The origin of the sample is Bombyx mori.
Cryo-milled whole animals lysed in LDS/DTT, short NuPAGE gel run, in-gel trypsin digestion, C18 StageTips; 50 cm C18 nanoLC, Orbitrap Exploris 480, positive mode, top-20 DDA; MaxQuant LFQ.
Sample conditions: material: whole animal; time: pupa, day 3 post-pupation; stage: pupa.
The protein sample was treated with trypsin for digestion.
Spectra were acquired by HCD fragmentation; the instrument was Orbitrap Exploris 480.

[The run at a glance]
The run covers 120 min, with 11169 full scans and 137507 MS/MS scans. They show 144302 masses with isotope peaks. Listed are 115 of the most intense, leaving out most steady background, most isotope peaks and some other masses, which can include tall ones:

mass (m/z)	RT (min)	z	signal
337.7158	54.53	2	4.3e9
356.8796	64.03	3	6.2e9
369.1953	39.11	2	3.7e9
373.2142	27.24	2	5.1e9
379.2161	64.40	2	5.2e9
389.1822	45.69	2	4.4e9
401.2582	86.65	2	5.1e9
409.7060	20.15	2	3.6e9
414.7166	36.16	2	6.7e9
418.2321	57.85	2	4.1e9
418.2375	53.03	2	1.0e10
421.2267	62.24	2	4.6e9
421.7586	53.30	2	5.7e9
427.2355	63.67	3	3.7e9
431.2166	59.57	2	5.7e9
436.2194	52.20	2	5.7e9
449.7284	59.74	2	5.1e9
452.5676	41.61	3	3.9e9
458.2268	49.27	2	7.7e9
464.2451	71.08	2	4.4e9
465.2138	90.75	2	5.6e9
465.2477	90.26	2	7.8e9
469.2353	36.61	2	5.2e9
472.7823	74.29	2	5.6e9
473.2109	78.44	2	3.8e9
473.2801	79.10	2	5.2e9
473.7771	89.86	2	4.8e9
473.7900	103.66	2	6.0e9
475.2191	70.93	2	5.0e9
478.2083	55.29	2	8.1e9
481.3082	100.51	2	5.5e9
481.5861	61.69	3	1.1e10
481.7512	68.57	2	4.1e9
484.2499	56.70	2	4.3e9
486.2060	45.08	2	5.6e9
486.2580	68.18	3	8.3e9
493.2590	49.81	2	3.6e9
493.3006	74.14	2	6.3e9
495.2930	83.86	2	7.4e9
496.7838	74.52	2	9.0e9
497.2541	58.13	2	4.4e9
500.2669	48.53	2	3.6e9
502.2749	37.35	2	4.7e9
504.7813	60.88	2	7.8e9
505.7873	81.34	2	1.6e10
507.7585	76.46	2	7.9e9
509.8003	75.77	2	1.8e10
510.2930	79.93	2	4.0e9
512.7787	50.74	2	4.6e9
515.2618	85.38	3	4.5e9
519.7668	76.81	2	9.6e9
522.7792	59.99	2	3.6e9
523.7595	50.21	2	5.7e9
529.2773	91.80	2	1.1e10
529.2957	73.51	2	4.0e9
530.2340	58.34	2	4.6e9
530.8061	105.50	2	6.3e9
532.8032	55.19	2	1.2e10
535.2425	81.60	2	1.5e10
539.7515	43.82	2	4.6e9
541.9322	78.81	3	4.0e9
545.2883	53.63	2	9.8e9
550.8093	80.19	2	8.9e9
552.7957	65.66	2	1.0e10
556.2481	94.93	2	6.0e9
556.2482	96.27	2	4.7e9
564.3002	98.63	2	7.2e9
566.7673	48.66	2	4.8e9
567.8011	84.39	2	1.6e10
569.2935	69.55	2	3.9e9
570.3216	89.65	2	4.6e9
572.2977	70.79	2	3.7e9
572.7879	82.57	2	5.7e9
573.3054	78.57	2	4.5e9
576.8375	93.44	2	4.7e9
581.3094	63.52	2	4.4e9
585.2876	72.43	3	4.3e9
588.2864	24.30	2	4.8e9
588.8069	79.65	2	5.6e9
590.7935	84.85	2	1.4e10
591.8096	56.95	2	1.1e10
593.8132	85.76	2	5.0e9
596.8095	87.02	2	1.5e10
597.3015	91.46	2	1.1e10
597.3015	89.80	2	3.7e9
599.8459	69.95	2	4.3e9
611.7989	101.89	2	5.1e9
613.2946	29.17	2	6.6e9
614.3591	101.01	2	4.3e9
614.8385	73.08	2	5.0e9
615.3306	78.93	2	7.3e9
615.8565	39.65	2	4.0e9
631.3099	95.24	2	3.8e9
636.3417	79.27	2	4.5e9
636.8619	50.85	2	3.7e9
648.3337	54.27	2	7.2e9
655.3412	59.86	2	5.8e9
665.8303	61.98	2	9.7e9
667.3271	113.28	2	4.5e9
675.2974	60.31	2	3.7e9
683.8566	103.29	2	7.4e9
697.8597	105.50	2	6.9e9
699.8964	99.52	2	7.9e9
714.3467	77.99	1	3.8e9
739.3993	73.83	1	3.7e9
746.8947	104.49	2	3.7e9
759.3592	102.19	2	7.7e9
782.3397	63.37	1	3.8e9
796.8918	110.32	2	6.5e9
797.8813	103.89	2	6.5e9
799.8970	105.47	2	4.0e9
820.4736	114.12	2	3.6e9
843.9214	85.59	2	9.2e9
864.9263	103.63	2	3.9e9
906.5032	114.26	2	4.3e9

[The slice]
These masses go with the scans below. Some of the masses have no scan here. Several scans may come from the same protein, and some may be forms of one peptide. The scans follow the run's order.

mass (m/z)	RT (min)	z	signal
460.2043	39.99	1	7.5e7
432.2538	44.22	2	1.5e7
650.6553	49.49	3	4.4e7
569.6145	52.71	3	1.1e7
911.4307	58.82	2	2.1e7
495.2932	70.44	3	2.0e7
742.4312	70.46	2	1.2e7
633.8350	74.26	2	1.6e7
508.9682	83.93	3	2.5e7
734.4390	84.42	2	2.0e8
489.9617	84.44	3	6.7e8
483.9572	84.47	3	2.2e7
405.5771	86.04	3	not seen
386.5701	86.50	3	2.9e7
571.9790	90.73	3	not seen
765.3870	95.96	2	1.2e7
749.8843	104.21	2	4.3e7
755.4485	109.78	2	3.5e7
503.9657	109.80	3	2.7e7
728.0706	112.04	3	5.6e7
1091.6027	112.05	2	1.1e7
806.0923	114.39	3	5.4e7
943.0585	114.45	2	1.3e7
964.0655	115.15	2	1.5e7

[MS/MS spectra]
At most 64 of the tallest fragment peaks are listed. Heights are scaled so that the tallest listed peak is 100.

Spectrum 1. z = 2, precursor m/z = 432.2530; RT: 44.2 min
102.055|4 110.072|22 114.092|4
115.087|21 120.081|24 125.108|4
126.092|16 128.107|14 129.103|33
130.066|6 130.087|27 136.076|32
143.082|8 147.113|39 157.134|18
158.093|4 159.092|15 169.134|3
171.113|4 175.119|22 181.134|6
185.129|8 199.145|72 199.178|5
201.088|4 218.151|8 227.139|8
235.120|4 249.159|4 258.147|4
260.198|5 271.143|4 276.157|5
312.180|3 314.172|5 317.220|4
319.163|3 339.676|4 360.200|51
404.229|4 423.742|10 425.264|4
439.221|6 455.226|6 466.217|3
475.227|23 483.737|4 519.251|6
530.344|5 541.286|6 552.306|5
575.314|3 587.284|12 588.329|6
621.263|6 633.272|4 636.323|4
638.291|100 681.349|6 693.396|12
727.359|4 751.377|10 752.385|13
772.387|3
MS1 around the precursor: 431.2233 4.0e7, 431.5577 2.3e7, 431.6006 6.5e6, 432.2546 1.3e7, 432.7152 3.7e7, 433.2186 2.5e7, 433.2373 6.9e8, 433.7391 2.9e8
Annotation:
147.113 y(1) +K
260.198 y(2) +I
317.220 y(3) +G
693.396 y(6) +YNV
171.113 b(1) +[+42.0106]-K
129.103 y(1)-H2O
130.087 y(1)-NH3
587.284 b(5)-NH3
423.742 p-NH3 2+
136.076 immonium Y
Possible sequences:
1. [+42.0106]-KYNVGIK (0.75)
2. K[+42.0106]YNVGIK (0.15)
The fragments leave the site open.
Protein: Isocitrate dehydrogenase [NADP] (692823, Q2F681)

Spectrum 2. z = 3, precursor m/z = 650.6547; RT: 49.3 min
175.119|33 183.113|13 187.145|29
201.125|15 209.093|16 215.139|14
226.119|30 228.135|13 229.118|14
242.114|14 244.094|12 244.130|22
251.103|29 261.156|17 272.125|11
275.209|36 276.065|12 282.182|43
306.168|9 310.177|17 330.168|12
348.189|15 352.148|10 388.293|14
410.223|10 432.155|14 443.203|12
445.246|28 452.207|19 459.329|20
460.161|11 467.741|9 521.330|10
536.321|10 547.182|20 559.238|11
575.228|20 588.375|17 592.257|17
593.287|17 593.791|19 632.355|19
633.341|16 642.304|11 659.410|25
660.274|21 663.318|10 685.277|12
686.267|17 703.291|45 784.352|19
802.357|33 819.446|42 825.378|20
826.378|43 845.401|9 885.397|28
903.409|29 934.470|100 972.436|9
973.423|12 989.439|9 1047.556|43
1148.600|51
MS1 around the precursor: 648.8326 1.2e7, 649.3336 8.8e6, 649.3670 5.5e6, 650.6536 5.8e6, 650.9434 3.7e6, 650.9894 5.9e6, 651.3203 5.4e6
Annotation:
275.209 y(2) +KK
388.293 y(3) +I
459.329 y(4) +A
588.375 y(5) +E
659.410 y(6) +A
819.446 y(7) +C[+57.0215]
410.223 y(7) 2+
934.470 y(8) +D
467.741 y(8) 2+
1047.556 y(9) +I
1148.600 y(10) +T
244.130 b(2) +DK
575.228 b(5) +TDD
703.291 b(6) +Q
352.148 b(6) 2+
802.357 b(7) +V
903.409 b(8) +T
452.207 b(8) 2+
845.401 y(15)-NH3 2+
226.119 b(2)-H2O
685.277 b(6)-H2O
686.267 b(6)-NH3
784.352 b(7)-H2O
885.397 b(8)-H2O
443.203 b(8)-H2O 2+
183.113 VT-H2O internal
187.145 TI-CO internal
201.125 VT internal
215.139 TI internal
228.135 QV internal
229.118 ID internal
244.094 DQ internal
272.125 AEA internal
276.065 DC[+57.0215] internal
330.168 TID internal
432.155 C[+57.0215]AEA internal
Possible sequences:
1. DKTDDQVTIDC[+57.0215]AEAIKK (0.99)
Protein: Isocitrate dehydrogenase [NADP] (692823, Q2F681)

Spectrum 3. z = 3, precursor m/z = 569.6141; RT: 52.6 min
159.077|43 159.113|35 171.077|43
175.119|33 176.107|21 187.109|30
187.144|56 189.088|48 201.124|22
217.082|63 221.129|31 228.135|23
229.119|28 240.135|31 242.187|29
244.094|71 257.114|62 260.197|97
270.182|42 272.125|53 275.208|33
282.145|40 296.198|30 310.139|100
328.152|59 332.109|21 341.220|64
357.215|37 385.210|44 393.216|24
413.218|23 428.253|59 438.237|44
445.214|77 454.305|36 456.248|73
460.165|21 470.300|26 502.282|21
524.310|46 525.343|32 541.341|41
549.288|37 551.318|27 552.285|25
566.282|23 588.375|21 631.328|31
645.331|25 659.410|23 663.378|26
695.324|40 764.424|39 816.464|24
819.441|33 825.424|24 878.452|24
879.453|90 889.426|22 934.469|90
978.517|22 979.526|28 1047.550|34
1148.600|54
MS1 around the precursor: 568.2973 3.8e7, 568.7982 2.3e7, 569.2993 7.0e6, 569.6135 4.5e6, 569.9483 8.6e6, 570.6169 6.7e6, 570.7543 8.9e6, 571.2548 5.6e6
Relative to scan 2, this peptide measures about 243.12 Da lighter. Shared peaks include scan 2's y(2), y(5), y(6), y(7), y(8), y(9) and y(10). Moved by the same mass: scan 2's b(5) to 332.109 (b(3) here), b(6) to 460.165 (b(4) here).
Annotation:
275.208 y(2) +KK
588.375 y(5) +EAI
659.410 y(6) +A
819.441 y(7) +C[+57.0215]
934.469 y(8) +D
1047.550 y(9) +I
1148.600 y(10) +T
217.082 b(2) +TD
332.109 b(3) +D
460.165 b(4) +Q
189.088 a(2)
Possible sequences:
1. TDDQVTIDC[+57.0215]AEAIKK (0.99)
Protein: Isocitrate dehydrogenase [NADP] (692823, Q2F681)

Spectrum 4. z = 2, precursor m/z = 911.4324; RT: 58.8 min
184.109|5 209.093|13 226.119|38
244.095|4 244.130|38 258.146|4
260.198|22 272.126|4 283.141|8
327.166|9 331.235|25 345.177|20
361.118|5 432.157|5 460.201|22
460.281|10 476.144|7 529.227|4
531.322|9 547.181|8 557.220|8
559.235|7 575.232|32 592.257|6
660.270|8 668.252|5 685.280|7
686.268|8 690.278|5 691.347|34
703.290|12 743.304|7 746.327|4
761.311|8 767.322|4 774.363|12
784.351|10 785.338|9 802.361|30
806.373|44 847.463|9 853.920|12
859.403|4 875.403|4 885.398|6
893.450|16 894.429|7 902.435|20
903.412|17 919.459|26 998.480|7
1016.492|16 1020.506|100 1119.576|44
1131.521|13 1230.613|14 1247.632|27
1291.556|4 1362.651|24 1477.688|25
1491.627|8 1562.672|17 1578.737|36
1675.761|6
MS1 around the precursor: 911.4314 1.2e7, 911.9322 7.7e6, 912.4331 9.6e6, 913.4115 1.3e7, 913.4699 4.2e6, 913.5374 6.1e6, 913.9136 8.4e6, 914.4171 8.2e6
Compared with scan 2, the neutral mass is about 128.09 Da lighter. Shared peaks include that scan's b(2), b(5), b(6), b(7) and b(8). Moved by the same mass: that scan's y(3) to 260.198 (y(2) here), y(4) to 331.235 (y(3) here), y(5) to 460.281 (y(4) here), y(7) to 691.347 (y(6) here), y(8) to 806.373 (y(7) here).
Annotation:
260.198 y(2) +IK
331.235 y(3) +A
460.281 y(4) +E
691.347 y(6) +C[+57.0215]A
806.373 y(7) +D
919.459 y(8) +I
1020.506 y(9) +T
1119.576 y(10) +V
1247.632 y(11) +Q
1362.651 y(12) +D
1477.688 y(13) +D
1578.737 y(14) +T
853.920 y(15) 2+ +K
244.130 b(2) +DK
345.177 b(3) +T
460.201 b(4) +D
575.232 b(5) +D
703.290 b(6) +Q
802.361 b(7) +V
903.412 b(8) +T
1016.492 b(9) +I
1131.521 b(10) +D
1291.556 b(11) +C[+57.0215]
1491.627 b(13) +AE
746.327 b(13) 2+
1562.672 b(14) +A
1675.761 b(15) +I
1230.613 y(11)-NH3
226.119 b(2)-H2O
327.166 b(3)-H2O
557.220 b(5)-H2O
685.280 b(6)-H2O
686.268 b(6)-NH3
784.351 b(7)-H2O
785.338 b(7)-NH3
885.398 b(8)-H2O
998.480 b(9)-H2O
774.363 a(7)
902.435 p-H2O 2+
244.095 DQ internal
272.126 AEA internal
361.118 C[+57.0215]AE internal
432.157 C[+57.0215]AEA internal
476.144 DC[+57.0215]AE internal
Possible sequences:
1. DKTDDQVTIDC[+57.0215]AEAIK (0.99)
Protein: Isocitrate dehydrogenase [NADP] (692823, Q2F681)

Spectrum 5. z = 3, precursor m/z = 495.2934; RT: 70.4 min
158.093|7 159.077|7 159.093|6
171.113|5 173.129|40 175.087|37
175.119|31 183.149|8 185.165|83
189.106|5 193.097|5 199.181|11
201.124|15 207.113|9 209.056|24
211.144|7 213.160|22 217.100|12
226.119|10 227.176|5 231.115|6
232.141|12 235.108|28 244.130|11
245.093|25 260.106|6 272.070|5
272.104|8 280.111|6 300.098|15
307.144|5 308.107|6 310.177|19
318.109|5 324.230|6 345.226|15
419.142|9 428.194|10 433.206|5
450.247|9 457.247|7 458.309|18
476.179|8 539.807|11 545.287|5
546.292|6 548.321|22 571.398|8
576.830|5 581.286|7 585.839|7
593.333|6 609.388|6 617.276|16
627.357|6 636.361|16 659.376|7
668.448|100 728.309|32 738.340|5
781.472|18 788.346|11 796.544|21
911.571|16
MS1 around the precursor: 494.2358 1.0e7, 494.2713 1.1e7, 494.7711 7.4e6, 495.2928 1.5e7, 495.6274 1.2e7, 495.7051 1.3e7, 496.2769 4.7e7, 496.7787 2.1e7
Annotation:
175.119 y(1) +R
232.141 y(2) +G
345.226 y(3) +I
458.309 y(4) +I
571.398 y(5) +I
668.448 y(6) +P
796.544 y(7) +K
911.571 y(8) +D
585.839 y(10) 2+ +GW[+15.9949]
636.361 y(11) 2+ +T
213.160 b(2) +LV
457.247 b(8) 2+
158.093 y(1)-NH3
548.321 y(9)-H2O 2+
576.830 y(10)-H2O 2+
627.357 y(11)-H2O 2+
185.165 a(2)
159.077 TG internal
171.113 IG internal
173.129 VT-CO internal
183.149 PI-CO internal
199.181 II-CO internal
201.124 VT internal
211.144 PI internal
227.176 II internal
244.130 DK internal
260.106 GW[+15.9949] internal
318.109 W[+15.9949]D internal
324.230 PII internal
476.179 TGW[+15.9949]D internal
159.093 immonium W
Possible sequences:
1. LVTGW[+15.9949]DKPIIIGR (0.75)
Protein: Isocitrate dehydrogenase [NADP] (692823, Q2F681), if the peptide is right

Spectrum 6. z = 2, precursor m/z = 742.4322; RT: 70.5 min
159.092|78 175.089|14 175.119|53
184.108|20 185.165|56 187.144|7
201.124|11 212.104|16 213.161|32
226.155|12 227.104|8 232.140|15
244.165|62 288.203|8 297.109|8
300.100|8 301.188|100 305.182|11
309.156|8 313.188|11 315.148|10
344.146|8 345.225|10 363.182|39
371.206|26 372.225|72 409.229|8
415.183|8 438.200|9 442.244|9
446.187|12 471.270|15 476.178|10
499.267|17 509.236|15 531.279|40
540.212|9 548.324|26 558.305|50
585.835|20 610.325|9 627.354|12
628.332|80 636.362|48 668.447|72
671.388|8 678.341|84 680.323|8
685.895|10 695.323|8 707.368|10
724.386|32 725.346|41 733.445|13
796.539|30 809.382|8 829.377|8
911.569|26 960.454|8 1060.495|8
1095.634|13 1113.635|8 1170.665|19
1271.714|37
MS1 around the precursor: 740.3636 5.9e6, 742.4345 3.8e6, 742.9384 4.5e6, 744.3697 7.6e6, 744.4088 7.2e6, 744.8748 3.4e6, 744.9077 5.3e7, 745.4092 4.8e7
Annotation:
175.119 y(1) +R
232.140 y(2) +G
345.225 y(3) +I
668.447 y(6) +PII
796.539 y(7) +K
911.569 y(8) +D
1113.635 y(9) +W[+15.9949]
1170.665 y(10) +G
585.835 y(10) 2+
1271.714 y(11) +T
636.362 y(11) 2+
685.895 y(12) 2+ +V
213.161 b(2) +LV
1095.634 y(9)-H2O
548.324 y(9)-H2O 2+
627.354 y(11)-H2O 2+
185.165 a(2)
476.178 TGW[+15.9949]D internal
159.092 immonium W
Possible sequences:
1. LVTGW[+15.9949]DKPIIIGR (0.90)
Protein: Isocitrate dehydrogenase [NADP] (692823, Q2F681)

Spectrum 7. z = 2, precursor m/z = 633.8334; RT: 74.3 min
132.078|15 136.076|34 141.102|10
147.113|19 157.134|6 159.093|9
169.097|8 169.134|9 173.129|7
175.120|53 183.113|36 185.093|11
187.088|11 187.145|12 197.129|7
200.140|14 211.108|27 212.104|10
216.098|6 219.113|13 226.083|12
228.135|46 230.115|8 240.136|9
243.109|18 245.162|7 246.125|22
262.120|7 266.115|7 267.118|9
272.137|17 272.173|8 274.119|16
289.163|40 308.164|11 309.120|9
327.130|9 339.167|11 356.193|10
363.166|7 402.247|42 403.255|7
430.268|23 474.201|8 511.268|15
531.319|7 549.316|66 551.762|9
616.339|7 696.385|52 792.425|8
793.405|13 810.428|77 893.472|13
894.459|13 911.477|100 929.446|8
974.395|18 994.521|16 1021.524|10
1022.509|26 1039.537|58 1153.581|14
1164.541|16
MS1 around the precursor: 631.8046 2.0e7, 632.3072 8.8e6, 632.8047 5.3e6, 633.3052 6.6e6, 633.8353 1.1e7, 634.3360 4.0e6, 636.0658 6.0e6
Annotation:
175.120 y(1) +R
289.163 y(2) +N
402.247 y(3) +I
549.316 y(4) +F
696.385 y(5) +F
810.428 y(6) +N
911.477 y(7) +T
1039.537 y(8) +Q
1153.581 y(9) +N
228.135 b(2) +LN
356.193 b(3) +Q
272.137 y(2)-NH3
793.405 y(6)-NH3
893.472 y(7)-H2O
1021.524 y(8)-H2O
1022.509 y(8)-NH3
511.268 y(8)-H2O 2+
211.108 b(2)-NH3
339.167 b(3)-NH3
200.140 a(2)
212.104 QT-H2O internal
216.098 TN internal
230.115 QT internal
243.109 NQ internal
262.120 NF internal
363.166 TNF internal
Possible sequences:
1. LNQTNFFINR (0.99)
Protein: Cytochrome c oxidase subunit 2 (COII, Q9MID9)

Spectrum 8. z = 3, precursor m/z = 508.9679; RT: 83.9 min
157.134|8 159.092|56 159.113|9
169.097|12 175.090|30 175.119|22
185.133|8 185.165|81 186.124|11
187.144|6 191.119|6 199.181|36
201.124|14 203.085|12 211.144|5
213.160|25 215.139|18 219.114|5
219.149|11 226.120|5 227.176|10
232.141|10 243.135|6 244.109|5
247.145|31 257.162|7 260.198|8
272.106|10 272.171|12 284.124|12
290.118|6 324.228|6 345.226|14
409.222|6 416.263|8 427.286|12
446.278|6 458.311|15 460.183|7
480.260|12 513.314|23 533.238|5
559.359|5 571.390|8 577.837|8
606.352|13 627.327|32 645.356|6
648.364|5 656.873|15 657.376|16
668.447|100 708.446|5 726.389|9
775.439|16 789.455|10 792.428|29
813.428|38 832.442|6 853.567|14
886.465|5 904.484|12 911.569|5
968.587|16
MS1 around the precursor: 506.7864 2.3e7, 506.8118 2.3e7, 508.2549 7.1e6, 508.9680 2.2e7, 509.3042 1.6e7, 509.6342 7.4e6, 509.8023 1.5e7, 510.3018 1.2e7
Relative to scan 6, the neutral mass is about 41.03 Da heavier. Recurring here: that scan's b(2), y(1), y(2), y(3) and y(6). Shifted by that mass, divided by the ion's charge: that scan's y(10) 2+ to 606.352, y(11) 2+ to 656.873.
Annotation:
175.119 y(1) +R
232.141 y(2) +G
345.226 y(3) +I
458.311 y(4) +I
571.390 y(5) +I
668.447 y(6) +P
853.567 y(7) +K[+57.0215]
427.286 y(7) 2+
968.587 y(8) +D
577.837 y(9) 2+ +W
606.352 y(10) 2+ +G
656.873 y(11) 2+ +T
213.160 b(2) +LV
648.364 y(11)-NH3 2+
185.165 a(2)
199.181 II-CO internal
201.124 VT internal
211.144 PI internal
227.176 II internal
244.109 GW internal
324.228 PII internal
460.183 TGWD internal
159.092 immonium W
657.376 y(11) 2+ iso1
Possible sequences:
1. LVTGWDK[+57.0215]PIIIGR (0.90)
Protein: Isocitrate dehydrogenase [NADP] (692823, Q2F681)

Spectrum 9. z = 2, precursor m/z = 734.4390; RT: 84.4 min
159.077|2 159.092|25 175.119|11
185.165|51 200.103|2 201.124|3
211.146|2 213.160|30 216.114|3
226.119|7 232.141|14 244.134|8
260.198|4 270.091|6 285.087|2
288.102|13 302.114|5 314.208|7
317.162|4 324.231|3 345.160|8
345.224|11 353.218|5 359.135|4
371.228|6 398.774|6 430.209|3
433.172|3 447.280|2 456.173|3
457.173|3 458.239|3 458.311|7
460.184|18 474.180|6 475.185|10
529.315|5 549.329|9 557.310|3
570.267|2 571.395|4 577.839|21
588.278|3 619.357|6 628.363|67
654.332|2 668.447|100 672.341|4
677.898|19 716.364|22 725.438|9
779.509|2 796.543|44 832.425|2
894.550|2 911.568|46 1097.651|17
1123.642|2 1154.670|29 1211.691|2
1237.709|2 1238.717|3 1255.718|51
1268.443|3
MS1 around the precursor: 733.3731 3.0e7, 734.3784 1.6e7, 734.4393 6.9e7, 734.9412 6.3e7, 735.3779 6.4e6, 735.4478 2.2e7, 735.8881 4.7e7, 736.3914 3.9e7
Against scan 8, this peptide measures about 57.02 Da lighter. Recurring here: scan 8's b(2), y(1), y(2), y(3), y(4), y(5) and y(6). Moved by the same mass, divided by the ion's charge: scan 8's y(7) to 796.543, y(7) 2+ to 398.774, y(8) to 911.568, y(9) 2+ to 549.329, y(10) 2+ to 577.839.
Annotation:
175.119 y(1) +R
232.141 y(2) +G
345.224 y(3) +I
458.311 y(4) +I
571.395 y(5) +I
668.447 y(6) +P
796.543 y(7) +K
398.774 y(7) 2+
911.568 y(8) +D
1097.651 y(9) +W
549.329 y(9) 2+
1154.670 y(10) +G
577.839 y(10) 2+
1255.718 y(11) +T
628.363 y(11) 2+
677.898 y(12) 2+ +V
213.160 b(2) +LV
314.208 b(3) +T
371.228 b(4) +G
557.310 b(5) +W
672.341 b(6) +D
779.509 y(7)-NH3
894.550 y(8)-NH3
447.280 y(8)-H2O 2+
1237.709 y(11)-H2O
619.357 y(11)-H2O 2+
353.218 b(4)-H2O
654.332 b(6)-H2O
185.165 a(2)
529.315 a(5)
725.438 p-H2O 2+
159.077 TG internal
201.124 VT internal
211.146 PI internal
302.114 WD internal
324.231 PII internal
359.135 GWD internal
430.209 WDK internal
460.184 TGWD internal
159.092 immonium W
1238.717 y(11)-H2O iso1
Possible sequences:
1. LVTGWDKPIIIGR (0.99)
Protein: Isocitrate dehydrogenase [NADP] (692823, Q2F681)

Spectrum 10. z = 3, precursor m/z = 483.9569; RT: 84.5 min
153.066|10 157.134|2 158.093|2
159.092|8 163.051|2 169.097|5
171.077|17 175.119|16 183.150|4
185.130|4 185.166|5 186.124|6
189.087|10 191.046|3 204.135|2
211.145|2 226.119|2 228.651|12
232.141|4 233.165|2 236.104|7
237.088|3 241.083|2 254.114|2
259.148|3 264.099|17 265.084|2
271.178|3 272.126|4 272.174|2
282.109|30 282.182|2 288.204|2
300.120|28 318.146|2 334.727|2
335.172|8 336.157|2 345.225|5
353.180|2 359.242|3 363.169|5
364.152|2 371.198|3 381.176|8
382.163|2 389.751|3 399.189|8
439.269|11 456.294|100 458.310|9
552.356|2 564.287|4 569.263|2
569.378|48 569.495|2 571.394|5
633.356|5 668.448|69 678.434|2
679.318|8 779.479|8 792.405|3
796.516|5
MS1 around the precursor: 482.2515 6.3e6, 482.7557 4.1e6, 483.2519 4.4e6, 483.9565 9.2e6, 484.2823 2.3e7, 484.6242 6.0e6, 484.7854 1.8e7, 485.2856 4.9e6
Compared with scan 9, this peptide measures about 18.01 Da lighter. Recurring here: scan 9's y(1), y(2), y(3), y(4), y(5) and y(6).
Annotation:
175.119 y(1) +R
232.141 y(2) +G
345.225 y(3) +I
458.310 y(4) +I
571.394 y(5) +I
668.448 y(6) +P
334.727 y(6) 2+
158.093 y(1)-NH3
185.166 a(2)
159.092 immonium W
Possible sequences:
1. LVT[-18.0106]GWDKPIIIGR (0.60)
2. LVTGWD[-18.0106]KPIIIGR (0.25)
The fragments leave the site open.
Protein: Isocitrate dehydrogenase [NADP] (692823, Q2F681)

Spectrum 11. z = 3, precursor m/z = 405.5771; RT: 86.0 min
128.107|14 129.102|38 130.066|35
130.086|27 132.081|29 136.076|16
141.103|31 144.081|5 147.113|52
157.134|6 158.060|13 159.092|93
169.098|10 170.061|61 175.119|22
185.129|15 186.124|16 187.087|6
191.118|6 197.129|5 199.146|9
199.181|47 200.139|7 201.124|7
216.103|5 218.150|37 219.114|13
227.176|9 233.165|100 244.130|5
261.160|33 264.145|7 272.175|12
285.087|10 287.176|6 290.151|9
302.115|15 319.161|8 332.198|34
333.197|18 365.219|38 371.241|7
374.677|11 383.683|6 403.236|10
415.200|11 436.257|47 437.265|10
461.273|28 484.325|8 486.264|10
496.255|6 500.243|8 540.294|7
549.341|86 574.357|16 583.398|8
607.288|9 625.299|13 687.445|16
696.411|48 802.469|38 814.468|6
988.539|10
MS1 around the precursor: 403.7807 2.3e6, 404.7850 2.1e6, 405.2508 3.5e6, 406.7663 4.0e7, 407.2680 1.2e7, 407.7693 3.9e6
Annotation:
147.113 y(1) +K
461.273 y(3) +K[+57.0215]E
574.357 y(4) +I
687.445 y(5) +L
802.469 y(6) +D
988.539 y(7) +W
227.176 b(2) +II
129.102 y(1)-H2O
130.086 y(1)-NH3
486.264 y(7)-NH3 2+
199.181 a(2)
415.200 IWD internal
159.092 immonium W
Possible sequences:
1. IIWDLIK[+57.0215]EK (0.70)
Protein: Isocitrate dehydrogenase [NADP] (692823, Q2F681), if the peptide is right

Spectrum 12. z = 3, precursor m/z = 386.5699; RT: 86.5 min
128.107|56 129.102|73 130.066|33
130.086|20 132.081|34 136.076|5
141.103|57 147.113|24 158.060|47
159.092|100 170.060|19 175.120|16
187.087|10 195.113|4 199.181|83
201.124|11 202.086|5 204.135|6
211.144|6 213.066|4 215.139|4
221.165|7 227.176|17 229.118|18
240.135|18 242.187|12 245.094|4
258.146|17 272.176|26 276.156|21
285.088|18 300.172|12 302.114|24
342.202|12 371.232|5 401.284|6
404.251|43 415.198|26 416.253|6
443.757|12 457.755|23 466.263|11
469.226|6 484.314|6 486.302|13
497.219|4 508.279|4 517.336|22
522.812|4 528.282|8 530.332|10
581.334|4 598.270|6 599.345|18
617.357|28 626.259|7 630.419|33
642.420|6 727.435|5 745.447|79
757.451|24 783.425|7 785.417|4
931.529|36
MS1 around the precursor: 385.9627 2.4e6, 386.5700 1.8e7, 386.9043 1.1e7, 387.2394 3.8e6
Annotation:
147.113 y(1) +K
276.156 y(2) +E
404.251 y(3) +K
517.336 y(4) +I
630.419 y(5) +L
745.447 y(6) +D
931.529 y(7) +W
466.263 y(7) 2+
522.812 y(8) 2+ +I
227.176 b(2) +II
528.282 b(4) +WD
129.102 y(1)-H2O
130.086 y(1)-NH3
258.146 y(2)-H2O
727.435 y(6)-H2O
457.755 y(7)-NH3 2+
199.181 a(2)
201.124 DL-CO internal
229.118 DL internal
242.187 IK internal
272.176 IW-CO internal
300.172 IW internal
302.114 WD internal
342.202 DLI internal
371.232 IKE internal
415.198 IWD internal
484.314 LIKE internal
159.092 immonium W
Possible sequences:
1. IIWDLIKEK (0.99)
Protein: Isocitrate dehydrogenase [NADP] (692823, Q2F681)

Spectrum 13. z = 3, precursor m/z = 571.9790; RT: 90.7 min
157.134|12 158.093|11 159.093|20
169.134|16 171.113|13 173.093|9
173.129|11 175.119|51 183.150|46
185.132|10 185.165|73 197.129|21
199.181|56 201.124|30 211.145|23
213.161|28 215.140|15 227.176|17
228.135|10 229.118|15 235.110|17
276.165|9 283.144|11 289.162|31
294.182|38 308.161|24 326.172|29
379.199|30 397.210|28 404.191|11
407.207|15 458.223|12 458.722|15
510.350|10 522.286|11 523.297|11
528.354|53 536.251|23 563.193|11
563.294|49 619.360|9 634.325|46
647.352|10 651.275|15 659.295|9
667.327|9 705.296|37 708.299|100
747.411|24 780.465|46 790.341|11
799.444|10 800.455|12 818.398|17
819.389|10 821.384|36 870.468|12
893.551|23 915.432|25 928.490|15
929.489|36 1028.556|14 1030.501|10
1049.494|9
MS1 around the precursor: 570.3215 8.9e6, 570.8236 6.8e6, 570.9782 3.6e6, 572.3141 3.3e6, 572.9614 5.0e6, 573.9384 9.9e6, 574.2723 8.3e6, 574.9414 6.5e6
Annotation:
175.119 y(1) +R
276.165 y(2) +T
407.207 y(3) +M
536.251 y(4) +E
651.275 y(5) +D
708.299 y(6) +G
821.384 y(7) +L
1049.494 y(9) +DI
780.465 b(8)
893.551 b(9) +I
158.093 y(1)-NH3
Possible sequences:
1. IKAGPVVDILGDEMTR (0.99)
Protein: Isocitrate dehydrogenase [NADP] (692823, Q2F681)

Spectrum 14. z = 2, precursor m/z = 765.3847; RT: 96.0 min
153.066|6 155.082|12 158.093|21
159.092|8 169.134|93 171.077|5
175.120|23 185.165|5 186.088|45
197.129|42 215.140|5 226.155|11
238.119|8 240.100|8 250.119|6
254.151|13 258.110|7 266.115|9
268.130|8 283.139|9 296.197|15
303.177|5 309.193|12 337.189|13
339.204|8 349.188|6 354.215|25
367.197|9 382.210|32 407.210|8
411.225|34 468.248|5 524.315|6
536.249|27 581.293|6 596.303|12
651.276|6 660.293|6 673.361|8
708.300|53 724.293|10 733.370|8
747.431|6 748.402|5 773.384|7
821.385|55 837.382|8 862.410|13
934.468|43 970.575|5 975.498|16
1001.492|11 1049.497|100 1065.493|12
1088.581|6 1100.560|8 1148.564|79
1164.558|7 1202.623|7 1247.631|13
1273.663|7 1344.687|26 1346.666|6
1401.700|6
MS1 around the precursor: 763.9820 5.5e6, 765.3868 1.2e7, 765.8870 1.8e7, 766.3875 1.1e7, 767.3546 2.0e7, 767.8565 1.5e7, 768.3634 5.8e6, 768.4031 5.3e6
Relative to scan 13, this peptide measures about 184.16 Da lighter. The peaks in common include scan 13's y(1), y(3), y(4), y(5), y(6), y(7) and y(9). Shifted by that mass: scan 13's b(8) to 596.303 (b(6) here).
Annotation:
175.120 y(1) +R
407.210 y(3) +MT
536.249 y(4) +E
651.276 y(5) +D
708.300 y(6) +G
821.385 y(7) +L
934.468 y(8) +I
1049.497 y(9) +D
1148.564 y(10) +V
1247.631 y(11) +V
1344.687 y(12) +P
1401.700 y(13) +G
186.088 b(2) +[+57.0215]-AG
283.139 b(3) +P
382.210 b(4) +V
596.303 b(6) +VD
158.093 a(2)
354.215 a(4)
155.082 GP internal
169.134 PV-CO internal
197.129 PV internal
254.151 GPV internal
296.197 PVV internal
411.225 PVVD internal
Possible sequences:
1. [+57.0215]-AGPVVDILGDEMTR (0.85)
Protein: Isocitrate dehydrogenase [NADP] (692823, Q2F681)

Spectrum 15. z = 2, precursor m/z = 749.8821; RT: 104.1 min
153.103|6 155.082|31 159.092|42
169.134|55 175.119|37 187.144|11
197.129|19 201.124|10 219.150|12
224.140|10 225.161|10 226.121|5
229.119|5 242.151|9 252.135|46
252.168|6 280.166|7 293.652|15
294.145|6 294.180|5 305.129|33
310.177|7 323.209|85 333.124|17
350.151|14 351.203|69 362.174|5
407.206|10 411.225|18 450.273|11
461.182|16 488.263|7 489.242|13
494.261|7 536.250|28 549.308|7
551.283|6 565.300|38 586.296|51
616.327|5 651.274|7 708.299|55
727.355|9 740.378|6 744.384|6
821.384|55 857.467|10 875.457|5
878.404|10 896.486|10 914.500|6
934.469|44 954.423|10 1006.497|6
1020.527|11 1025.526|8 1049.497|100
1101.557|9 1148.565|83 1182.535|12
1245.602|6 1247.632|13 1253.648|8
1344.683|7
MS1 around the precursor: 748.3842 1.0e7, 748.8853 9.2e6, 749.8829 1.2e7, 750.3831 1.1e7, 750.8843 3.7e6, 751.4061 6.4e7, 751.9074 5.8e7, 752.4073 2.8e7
Against scan 14, this peptide measures about 31.01 Da lighter. Recurring here: that scan's y(5), y(6), y(7), y(8), y(9), y(10), y(11) and y(12). Shifted by that mass: scan 14's b(2) to 155.082, b(3) to 252.135, b(4) to 351.203, b(6) to 565.300.
Annotation:
175.119 y(1) +R
407.206 y(3) +MT
536.250 y(4) +E
651.274 y(5) +D
708.299 y(6) +G
821.384 y(7) +L
934.469 y(8) +I
1049.497 y(9) +D
1148.565 y(10) +V
1247.632 y(11) +V
1344.683 y(12) +P
155.082 b(2) +[+26.0157]-AG
252.135 b(3) +P
351.203 b(4) +V
450.273 b(5) +V
565.300 b(6) +D
224.140 a(3)
323.209 a(4)
169.134 PV-CO internal
197.129 PV internal
201.124 DI-CO internal
229.119 DI internal
411.225 PVVD internal
Possible sequences:
1. [+26.0157]-AGPVVDILGDEMTR (0.90)
Protein: Isocitrate dehydrogenase [NADP] (692823, Q2F681)

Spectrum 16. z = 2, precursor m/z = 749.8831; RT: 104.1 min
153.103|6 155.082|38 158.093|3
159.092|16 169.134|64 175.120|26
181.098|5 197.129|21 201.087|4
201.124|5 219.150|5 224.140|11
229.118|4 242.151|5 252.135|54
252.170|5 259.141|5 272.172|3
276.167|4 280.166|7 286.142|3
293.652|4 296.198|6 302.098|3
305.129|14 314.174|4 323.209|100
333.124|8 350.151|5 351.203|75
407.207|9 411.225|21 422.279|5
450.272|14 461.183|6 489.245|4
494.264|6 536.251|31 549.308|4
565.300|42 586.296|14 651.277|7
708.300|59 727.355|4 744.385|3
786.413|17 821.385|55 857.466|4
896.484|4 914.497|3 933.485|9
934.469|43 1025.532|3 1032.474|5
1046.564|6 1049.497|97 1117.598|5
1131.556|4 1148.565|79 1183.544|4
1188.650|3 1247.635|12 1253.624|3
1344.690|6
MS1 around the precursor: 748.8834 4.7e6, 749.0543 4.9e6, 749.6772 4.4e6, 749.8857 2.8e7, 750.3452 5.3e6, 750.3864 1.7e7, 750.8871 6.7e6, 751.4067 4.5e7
Same precursor as scan 15 and at about the same time. Recurring here: scan 15's y(5), y(6), y(7), y(8), y(9), y(10), y(11) and y(12).
Annotation:
175.120 y(1) +R
276.167 y(2) +T
407.207 y(3) +M
536.251 y(4) +E
651.277 y(5) +D
708.300 y(6) +G
821.385 y(7) +L
934.469 y(8) +I
1049.497 y(9) +D
1148.565 y(10) +V
1247.635 y(11) +V
1344.690 y(12) +P
155.082 b(2) +[+26.0157]-AG
252.135 b(3) +P
351.203 b(4) +V
450.272 b(5) +V
565.300 b(6) +D
158.093 y(1)-NH3
259.141 y(2)-NH3
1032.474 y(9)-NH3
224.140 a(3)
323.209 a(4)
422.279 a(5)
169.134 PV-CO internal
197.129 PV internal
201.124 DI-CO internal
229.118 DI internal
286.142 LGD internal
296.198 PVV internal
302.098 GDE internal
314.174 VVD internal
411.225 PVVD internal
Possible sequences:
1. [+26.0157]-AGPVVDILGDEMTR (0.90)
Protein: Isocitrate dehydrogenase [NADP] (692823, Q2F681)

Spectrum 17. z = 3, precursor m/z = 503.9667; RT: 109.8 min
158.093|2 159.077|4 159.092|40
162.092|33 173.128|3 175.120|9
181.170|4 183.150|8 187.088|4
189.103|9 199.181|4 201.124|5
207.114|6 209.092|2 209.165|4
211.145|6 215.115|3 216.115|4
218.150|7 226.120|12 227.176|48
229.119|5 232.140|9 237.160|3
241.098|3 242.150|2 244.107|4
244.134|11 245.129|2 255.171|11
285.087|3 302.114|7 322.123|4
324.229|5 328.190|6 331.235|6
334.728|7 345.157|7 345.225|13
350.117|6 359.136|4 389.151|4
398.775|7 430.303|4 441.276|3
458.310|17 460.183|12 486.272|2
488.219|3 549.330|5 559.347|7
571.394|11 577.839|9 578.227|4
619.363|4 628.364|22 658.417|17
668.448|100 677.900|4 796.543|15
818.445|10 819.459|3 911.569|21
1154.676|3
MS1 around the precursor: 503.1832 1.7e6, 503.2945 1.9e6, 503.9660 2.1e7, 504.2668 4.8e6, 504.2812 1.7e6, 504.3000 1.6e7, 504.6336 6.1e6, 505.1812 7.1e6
Compared with scan 8, this peptide measures about 15.00 Da lighter. Shared peaks include that scan's y(1), y(2), y(3), y(4), y(5) and y(6).
Annotation:
175.120 y(1) +R
232.140 y(2) +G
345.225 y(3) +I
458.310 y(4) +I
571.394 y(5) +I
668.448 y(6) +P
334.728 y(6) 2+
796.543 y(7) +K
398.775 y(7) 2+
911.569 y(8) +D
549.330 y(9) 2+ +W
1154.676 y(10) +G
577.839 y(10) 2+
628.364 y(11) 2+ +T
677.900 y(12) 2+ +V
255.171 b(2) +[+42.0106]-LV
158.093 y(1)-NH3
215.115 y(2)-NH3
619.363 y(11)-H2O 2+
237.160 b(2)-H2O
227.176 a(2)
159.077 TG internal
173.128 VT-CO internal
183.150 PI-CO internal
201.124 VT internal
211.145 PI internal
216.115 GW-CO internal
244.107 GW internal
302.114 WD internal
324.229 PII internal
345.157 TGW internal
359.136 GWD internal
460.183 TGWD internal
159.092 immonium W
Possible sequences:
1. [+42.0106]-LVTGWDKPIIIGR (0.85)
Protein: Isocitrate dehydrogenase [NADP] (692823, Q2F681)

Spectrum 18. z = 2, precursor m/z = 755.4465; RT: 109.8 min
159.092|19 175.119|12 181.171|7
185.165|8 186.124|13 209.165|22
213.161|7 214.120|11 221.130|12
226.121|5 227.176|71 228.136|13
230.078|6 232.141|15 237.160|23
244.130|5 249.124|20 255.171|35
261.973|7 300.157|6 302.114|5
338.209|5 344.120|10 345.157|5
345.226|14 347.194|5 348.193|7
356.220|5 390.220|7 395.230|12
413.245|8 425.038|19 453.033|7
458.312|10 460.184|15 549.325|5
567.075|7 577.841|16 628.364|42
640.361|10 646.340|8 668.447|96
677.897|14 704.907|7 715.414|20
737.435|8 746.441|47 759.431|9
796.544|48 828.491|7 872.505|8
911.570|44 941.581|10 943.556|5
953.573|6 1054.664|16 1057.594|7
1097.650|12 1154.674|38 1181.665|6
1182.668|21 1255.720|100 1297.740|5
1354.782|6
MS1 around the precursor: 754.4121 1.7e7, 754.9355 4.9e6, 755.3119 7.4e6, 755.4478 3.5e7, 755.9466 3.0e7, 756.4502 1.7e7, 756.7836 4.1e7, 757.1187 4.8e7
Same neutral mass as scan 17, at another charge and at about the same time. Recurring here: that scan's y(6), y(7), y(8), y(9) 2+, y(10), y(10) 2+, y(11) 2+ and y(12) 2+.
Annotation:
175.119 y(1) +R
232.141 y(2) +G
345.226 y(3) +I
458.312 y(4) +I
668.447 y(6) +PI
796.544 y(7) +K
911.570 y(8) +D
1097.650 y(9) +W
549.325 y(9) 2+
1154.674 y(10) +G
577.841 y(10) 2+
1255.720 y(11) +T
628.364 y(11) 2+
1354.782 y(12) +V
677.897 y(12) 2+
255.171 b(2) +[+42.0106]-LV
356.220 b(3) +T
413.245 b(4) +G
237.160 b(2)-H2O
338.209 b(3)-H2O
395.230 b(4)-H2O
227.176 a(2)
746.441 p-H2O 2+
244.130 DK internal
302.114 WD internal
345.157 TGW internal
460.184 TGWD internal
159.092 immonium W
Possible sequences:
1. [+42.0106]-LVTGWDKPIIIGR (0.85)
Protein: Isocitrate dehydrogenase [NADP] (692823, Q2F681)

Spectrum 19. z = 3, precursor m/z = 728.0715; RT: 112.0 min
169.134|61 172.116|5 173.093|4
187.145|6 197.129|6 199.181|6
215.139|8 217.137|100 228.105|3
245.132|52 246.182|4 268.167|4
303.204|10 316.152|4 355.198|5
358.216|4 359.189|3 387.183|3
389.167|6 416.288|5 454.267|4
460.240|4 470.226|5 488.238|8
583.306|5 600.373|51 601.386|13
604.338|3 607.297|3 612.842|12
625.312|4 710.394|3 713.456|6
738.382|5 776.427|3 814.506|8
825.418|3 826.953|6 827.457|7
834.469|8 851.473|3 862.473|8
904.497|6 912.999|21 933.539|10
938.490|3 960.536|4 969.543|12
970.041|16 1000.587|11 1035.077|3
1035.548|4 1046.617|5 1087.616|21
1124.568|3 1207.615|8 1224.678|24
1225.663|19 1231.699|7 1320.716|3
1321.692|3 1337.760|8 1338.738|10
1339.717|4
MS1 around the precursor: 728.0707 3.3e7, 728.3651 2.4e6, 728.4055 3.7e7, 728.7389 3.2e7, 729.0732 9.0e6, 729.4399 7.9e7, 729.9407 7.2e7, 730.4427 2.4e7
Annotation:
246.182 y(2) +VK
303.204 y(3) +G
416.288 y(4) +L
600.373 y(6) +PS
713.456 y(7) +I
814.506 y(8) +T
1000.587 y(9) +W
1087.616 y(10) +S
1224.678 y(11) +H
612.842 y(11) 2+
1337.760 y(12) +I
776.427 y(14) 2+ +DV
826.953 y(15) 2+ +T
862.473 y(16) 2+ +A
912.999 y(17) 2+ +T
969.543 y(18) 2+ +I
245.132 b(2) +IM
358.216 b(3) +I
960.536 y(18)-H2O 2+
217.137 a(2)
173.093 TA internal
187.145 IT-CO internal
197.129 IT-H2O internal
215.139 IT internal
316.152 TDV internal
355.198 PSLG internal
389.167 TATD internal
454.267 PSLGV internal
827.457 y(15) 2+ iso1
970.041 y(18) 2+ iso1
Possible sequences:
1. IMITATDVIHSWTIPSLGVK (0.99)
Protein: Cytochrome c oxidase subunit 2 (COII, Q9MID9)

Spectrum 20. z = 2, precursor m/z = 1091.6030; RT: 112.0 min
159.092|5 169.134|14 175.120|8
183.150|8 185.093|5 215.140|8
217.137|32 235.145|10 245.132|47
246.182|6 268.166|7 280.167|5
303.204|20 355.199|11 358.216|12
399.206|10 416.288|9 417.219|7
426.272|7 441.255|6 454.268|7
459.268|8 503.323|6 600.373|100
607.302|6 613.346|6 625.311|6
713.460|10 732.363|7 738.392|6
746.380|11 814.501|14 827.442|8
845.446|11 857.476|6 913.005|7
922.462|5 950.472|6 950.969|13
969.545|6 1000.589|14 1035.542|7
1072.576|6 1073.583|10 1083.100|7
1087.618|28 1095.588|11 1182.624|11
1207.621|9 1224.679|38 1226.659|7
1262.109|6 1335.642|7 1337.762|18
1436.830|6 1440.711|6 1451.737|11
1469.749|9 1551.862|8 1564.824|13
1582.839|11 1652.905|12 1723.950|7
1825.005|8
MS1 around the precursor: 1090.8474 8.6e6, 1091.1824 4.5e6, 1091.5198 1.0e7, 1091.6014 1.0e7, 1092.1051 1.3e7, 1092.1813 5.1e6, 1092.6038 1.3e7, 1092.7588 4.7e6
Same neutral mass as scan 19, at another charge and at about the same time. Recurring here: scan 19's y(7), y(8), y(9), y(10), y(11), y(12), y(17) 2+ and y(18) 2+.
Annotation:
246.182 y(2) +VK
303.204 y(3) +G
416.288 y(4) +L
503.323 y(5) +S
600.373 y(6) +P
713.460 y(7) +I
814.501 y(8) +T
1000.589 y(9) +W
1087.618 y(10) +S
1224.679 y(11) +H
1337.762 y(12) +I
1436.830 y(13) +V
1551.862 y(14) +D
1652.905 y(15) +T
1723.950 y(16) +A
1825.005 y(17) +T
913.005 y(17) 2+
969.545 y(18) 2+ +I
245.132 b(2) +IM
358.216 b(3) +I
459.268 b(4) +T
746.380 b(7) +ATD
845.446 b(8) +V
1095.588 b(10) +IH
1182.624 b(11) +S
1469.749 b(13) +WT
1582.839 b(14) +I
441.255 b(4)-H2O
613.346 b(6)-H2O
827.442 b(8)-H2O
1451.737 b(13)-H2O
1564.824 b(14)-H2O
217.137 a(2)
1083.100 p-NH3 2+
185.093 PS internal
215.140 IT internal
355.199 PSLG internal
417.219 MITA internal
454.268 PSLGV internal
159.092 immonium W
Possible sequences:
1. IMITATDVIHSWTIPSLGVK (0.99)
Protein: Cytochrome c oxidase subunit 2 (COII, Q9MID9)

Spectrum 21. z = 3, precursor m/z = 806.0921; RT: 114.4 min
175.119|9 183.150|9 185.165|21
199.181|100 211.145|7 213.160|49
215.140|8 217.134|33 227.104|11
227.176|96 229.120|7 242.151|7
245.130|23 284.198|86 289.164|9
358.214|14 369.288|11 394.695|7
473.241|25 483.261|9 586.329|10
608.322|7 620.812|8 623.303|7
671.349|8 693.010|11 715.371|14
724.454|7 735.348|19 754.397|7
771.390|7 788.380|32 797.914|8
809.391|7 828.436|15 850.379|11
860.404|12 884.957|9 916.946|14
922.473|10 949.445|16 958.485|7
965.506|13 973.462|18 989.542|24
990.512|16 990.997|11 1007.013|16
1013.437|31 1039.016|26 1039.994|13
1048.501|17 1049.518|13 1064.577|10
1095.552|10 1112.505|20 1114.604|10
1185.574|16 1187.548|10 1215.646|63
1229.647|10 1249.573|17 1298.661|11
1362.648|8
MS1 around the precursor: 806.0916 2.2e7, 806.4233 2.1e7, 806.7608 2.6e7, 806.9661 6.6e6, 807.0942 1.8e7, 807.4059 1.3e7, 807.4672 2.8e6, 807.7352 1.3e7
Annotation:
175.119 y(1) +R
289.164 y(2) +N
735.348 y(6)
850.379 y(7) +D
1013.437 y(8) +Y
1112.505 y(9) +V
1249.573 y(10) +H
1362.648 y(11) +L
860.404 y(14) 2+ +DIE
916.946 y(15) 2+ +L
1039.016 y(17) 2+ +PF
693.010 y(17) 3+
1095.552 y(18) 2+ +L
227.176 b(2) +LI
671.349 y(6)-CH4SO
949.445 y(8)-CH4SO
1185.574 y(10)-CH4SO
1007.013 y(17)-CH4SO 2+
199.181 a(2)
358.214 LPF internal
473.241 PFLD internal
586.329 PFLDI internal
715.371 PFLDIE internal
Possible sequences:
1. LILPFLDIELHVYDLGM[+15.9949]ENR (0.50)
2. LIIPFLDIELHVYDLGM[+15.9949]ENR (0.50)
Mass alone cannot separate the I and L versions.
Protein: Isocitrate dehydrogenase [NADP] (692823, Q2F681)

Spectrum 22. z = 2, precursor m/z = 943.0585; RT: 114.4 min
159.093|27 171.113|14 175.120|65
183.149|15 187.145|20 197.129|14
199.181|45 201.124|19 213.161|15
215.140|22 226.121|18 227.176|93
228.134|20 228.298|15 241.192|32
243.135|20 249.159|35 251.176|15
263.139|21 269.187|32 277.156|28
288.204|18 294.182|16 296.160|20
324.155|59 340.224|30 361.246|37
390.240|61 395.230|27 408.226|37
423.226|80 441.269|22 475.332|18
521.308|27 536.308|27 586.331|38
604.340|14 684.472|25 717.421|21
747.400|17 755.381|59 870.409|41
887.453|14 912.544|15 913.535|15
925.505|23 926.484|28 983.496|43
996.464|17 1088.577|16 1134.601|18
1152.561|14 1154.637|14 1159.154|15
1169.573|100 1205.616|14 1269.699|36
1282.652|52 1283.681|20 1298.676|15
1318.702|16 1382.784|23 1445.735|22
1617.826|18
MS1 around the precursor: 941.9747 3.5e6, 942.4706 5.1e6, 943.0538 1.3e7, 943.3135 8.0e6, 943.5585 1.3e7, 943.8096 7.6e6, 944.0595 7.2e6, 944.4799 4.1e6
Annotation:
361.246 y(3) +TLK
684.472 y(6) +PLI
912.544 y(8) +NN
1269.699 y(11) +DEL
1382.784 y(12) +L
227.176 b(2) +LL
390.240 b(3) +Y
1298.676 b(11)
199.181 a(2)
Possible sequences:
1. LLYLLDELNNPLITLK (0.99)
Protein: Cytochrome c oxidase subunit 2 (COII, Q9MID9)

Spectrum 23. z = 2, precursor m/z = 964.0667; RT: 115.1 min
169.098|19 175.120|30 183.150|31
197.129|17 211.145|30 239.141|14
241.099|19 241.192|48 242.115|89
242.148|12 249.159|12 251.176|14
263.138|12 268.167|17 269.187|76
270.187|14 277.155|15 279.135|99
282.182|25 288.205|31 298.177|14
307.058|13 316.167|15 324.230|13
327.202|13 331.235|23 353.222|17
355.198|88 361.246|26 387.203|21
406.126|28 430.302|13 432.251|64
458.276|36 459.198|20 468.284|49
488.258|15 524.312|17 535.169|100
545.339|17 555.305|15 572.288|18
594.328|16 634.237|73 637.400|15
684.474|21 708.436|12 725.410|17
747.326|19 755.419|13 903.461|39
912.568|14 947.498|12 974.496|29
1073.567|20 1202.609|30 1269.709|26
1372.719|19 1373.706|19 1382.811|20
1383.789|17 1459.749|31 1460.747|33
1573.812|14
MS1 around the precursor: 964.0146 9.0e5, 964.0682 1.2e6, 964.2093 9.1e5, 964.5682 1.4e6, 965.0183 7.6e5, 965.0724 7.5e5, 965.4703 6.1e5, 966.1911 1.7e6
Annotation:
361.246 y(3) +TLK
684.474 y(6) +PLI
912.568 y(8) +NN
1269.709 y(11) +DEL
1382.811 y(12) +L
269.187 b(2) +[+42.0106]-LL
432.251 b(3) +Y
545.339 b(4) +L
251.176 b(2)-H2O
755.419 b(6)-H2O
241.192 a(2)
Possible sequences:
1. [+42.0106]-LLYLLDELNNPLITLK (0.40)
Protein: Cytochrome c oxidase subunit 2 (COII, Q9MID9), if the peptide is right

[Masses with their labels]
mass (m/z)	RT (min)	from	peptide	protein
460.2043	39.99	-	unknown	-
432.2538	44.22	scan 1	[+42.0106]-KYNVGIK (site uncertain)	Isocitrate dehydrogenase [NADP] (Q2F681)
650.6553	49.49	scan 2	DKTDDQVTIDC[+57.0215]AEAIKK	Isocitrate dehydrogenase [NADP] (Q2F681)
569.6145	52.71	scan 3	TDDQVTIDC[+57.0215]AEAIKK	Isocitrate dehydrogenase [NADP] (Q2F681)
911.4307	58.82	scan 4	DKTDDQVTIDC[+57.0215]AEAIK	Isocitrate dehydrogenase [NADP] (Q2F681)
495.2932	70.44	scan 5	LVTGW[+15.9949]DKPIIIGR (uncertain)	Isocitrate dehydrogenase [NADP] (Q2F681), if the peptide is right
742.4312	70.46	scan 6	LVTGW[+15.9949]DKPIIIGR	Isocitrate dehydrogenase [NADP] (Q2F681)
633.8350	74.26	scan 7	LNQTNFFINR	COII
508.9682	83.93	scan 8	LVTGWDK[+57.0215]PIIIGR	Isocitrate dehydrogenase [NADP] (Q2F681)
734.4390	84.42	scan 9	LVTGWDKPIIIGR	Isocitrate dehydrogenase [NADP] (Q2F681)
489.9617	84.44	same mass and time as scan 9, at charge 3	LVTGWDKPIIIGR	Isocitrate dehydrogenase [NADP] (Q2F681)
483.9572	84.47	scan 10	LVT[-18.0106]GWDKPIIIGR (site uncertain)	Isocitrate dehydrogenase [NADP] (Q2F681)
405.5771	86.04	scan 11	IIWDLIK[+57.0215]EK (uncertain)	Isocitrate dehydrogenase [NADP] (Q2F681), if the peptide is right
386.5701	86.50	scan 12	IIWDLIKEK	Isocitrate dehydrogenase [NADP] (Q2F681)
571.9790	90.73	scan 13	IKAGPVVDILGDEMTR	Isocitrate dehydrogenase [NADP] (Q2F681)
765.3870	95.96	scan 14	[+57.0215]-AGPVVDILGDEMTR	Isocitrate dehydrogenase [NADP] (Q2F681)
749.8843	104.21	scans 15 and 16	[+26.0157]-AGPVVDILGDEMTR	Isocitrate dehydrogenase [NADP] (Q2F681)
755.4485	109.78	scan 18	[+42.0106]-LVTGWDKPIIIGR	Isocitrate dehydrogenase [NADP] (Q2F681)
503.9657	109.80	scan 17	[+42.0106]-LVTGWDKPIIIGR	Isocitrate dehydrogenase [NADP] (Q2F681)
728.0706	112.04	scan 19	IMITATDVIHSWTIPSLGVK	COII
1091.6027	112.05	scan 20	IMITATDVIHSWTIPSLGVK	COII
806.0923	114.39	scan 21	LILPFLDIELHVYDLGM[+15.9949]ENR (I or L uncertain)	Isocitrate dehydrogenase [NADP] (Q2F681)
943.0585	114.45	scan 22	LLYLLDELNNPLITLK	COII
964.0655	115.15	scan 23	[+42.0106]-LLYLLDELNNPLITLK (only a guess)	COII, if the peptide is right

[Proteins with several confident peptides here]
- Scans 1, 2, 3, 4, 6, 8, 9, 10, 12, 13, 14, 15, 16, 17, 18 and 21: 9 peptides of Isocitrate dehydrogenase [NADP] (692823, Q2F681). These scans cover residues 4-71 and 119-131 of its 408 residues. Scans 5 and 11 may belong here too.
- Scans 7, 19, 20 and 22: 3 peptides of Cytochrome c oxidase subunit 2 (COII, Q9MID9). These scans cover residues 83-98, 152-171 and 179-188 of its 227 residues. Scan 23 may belong here too.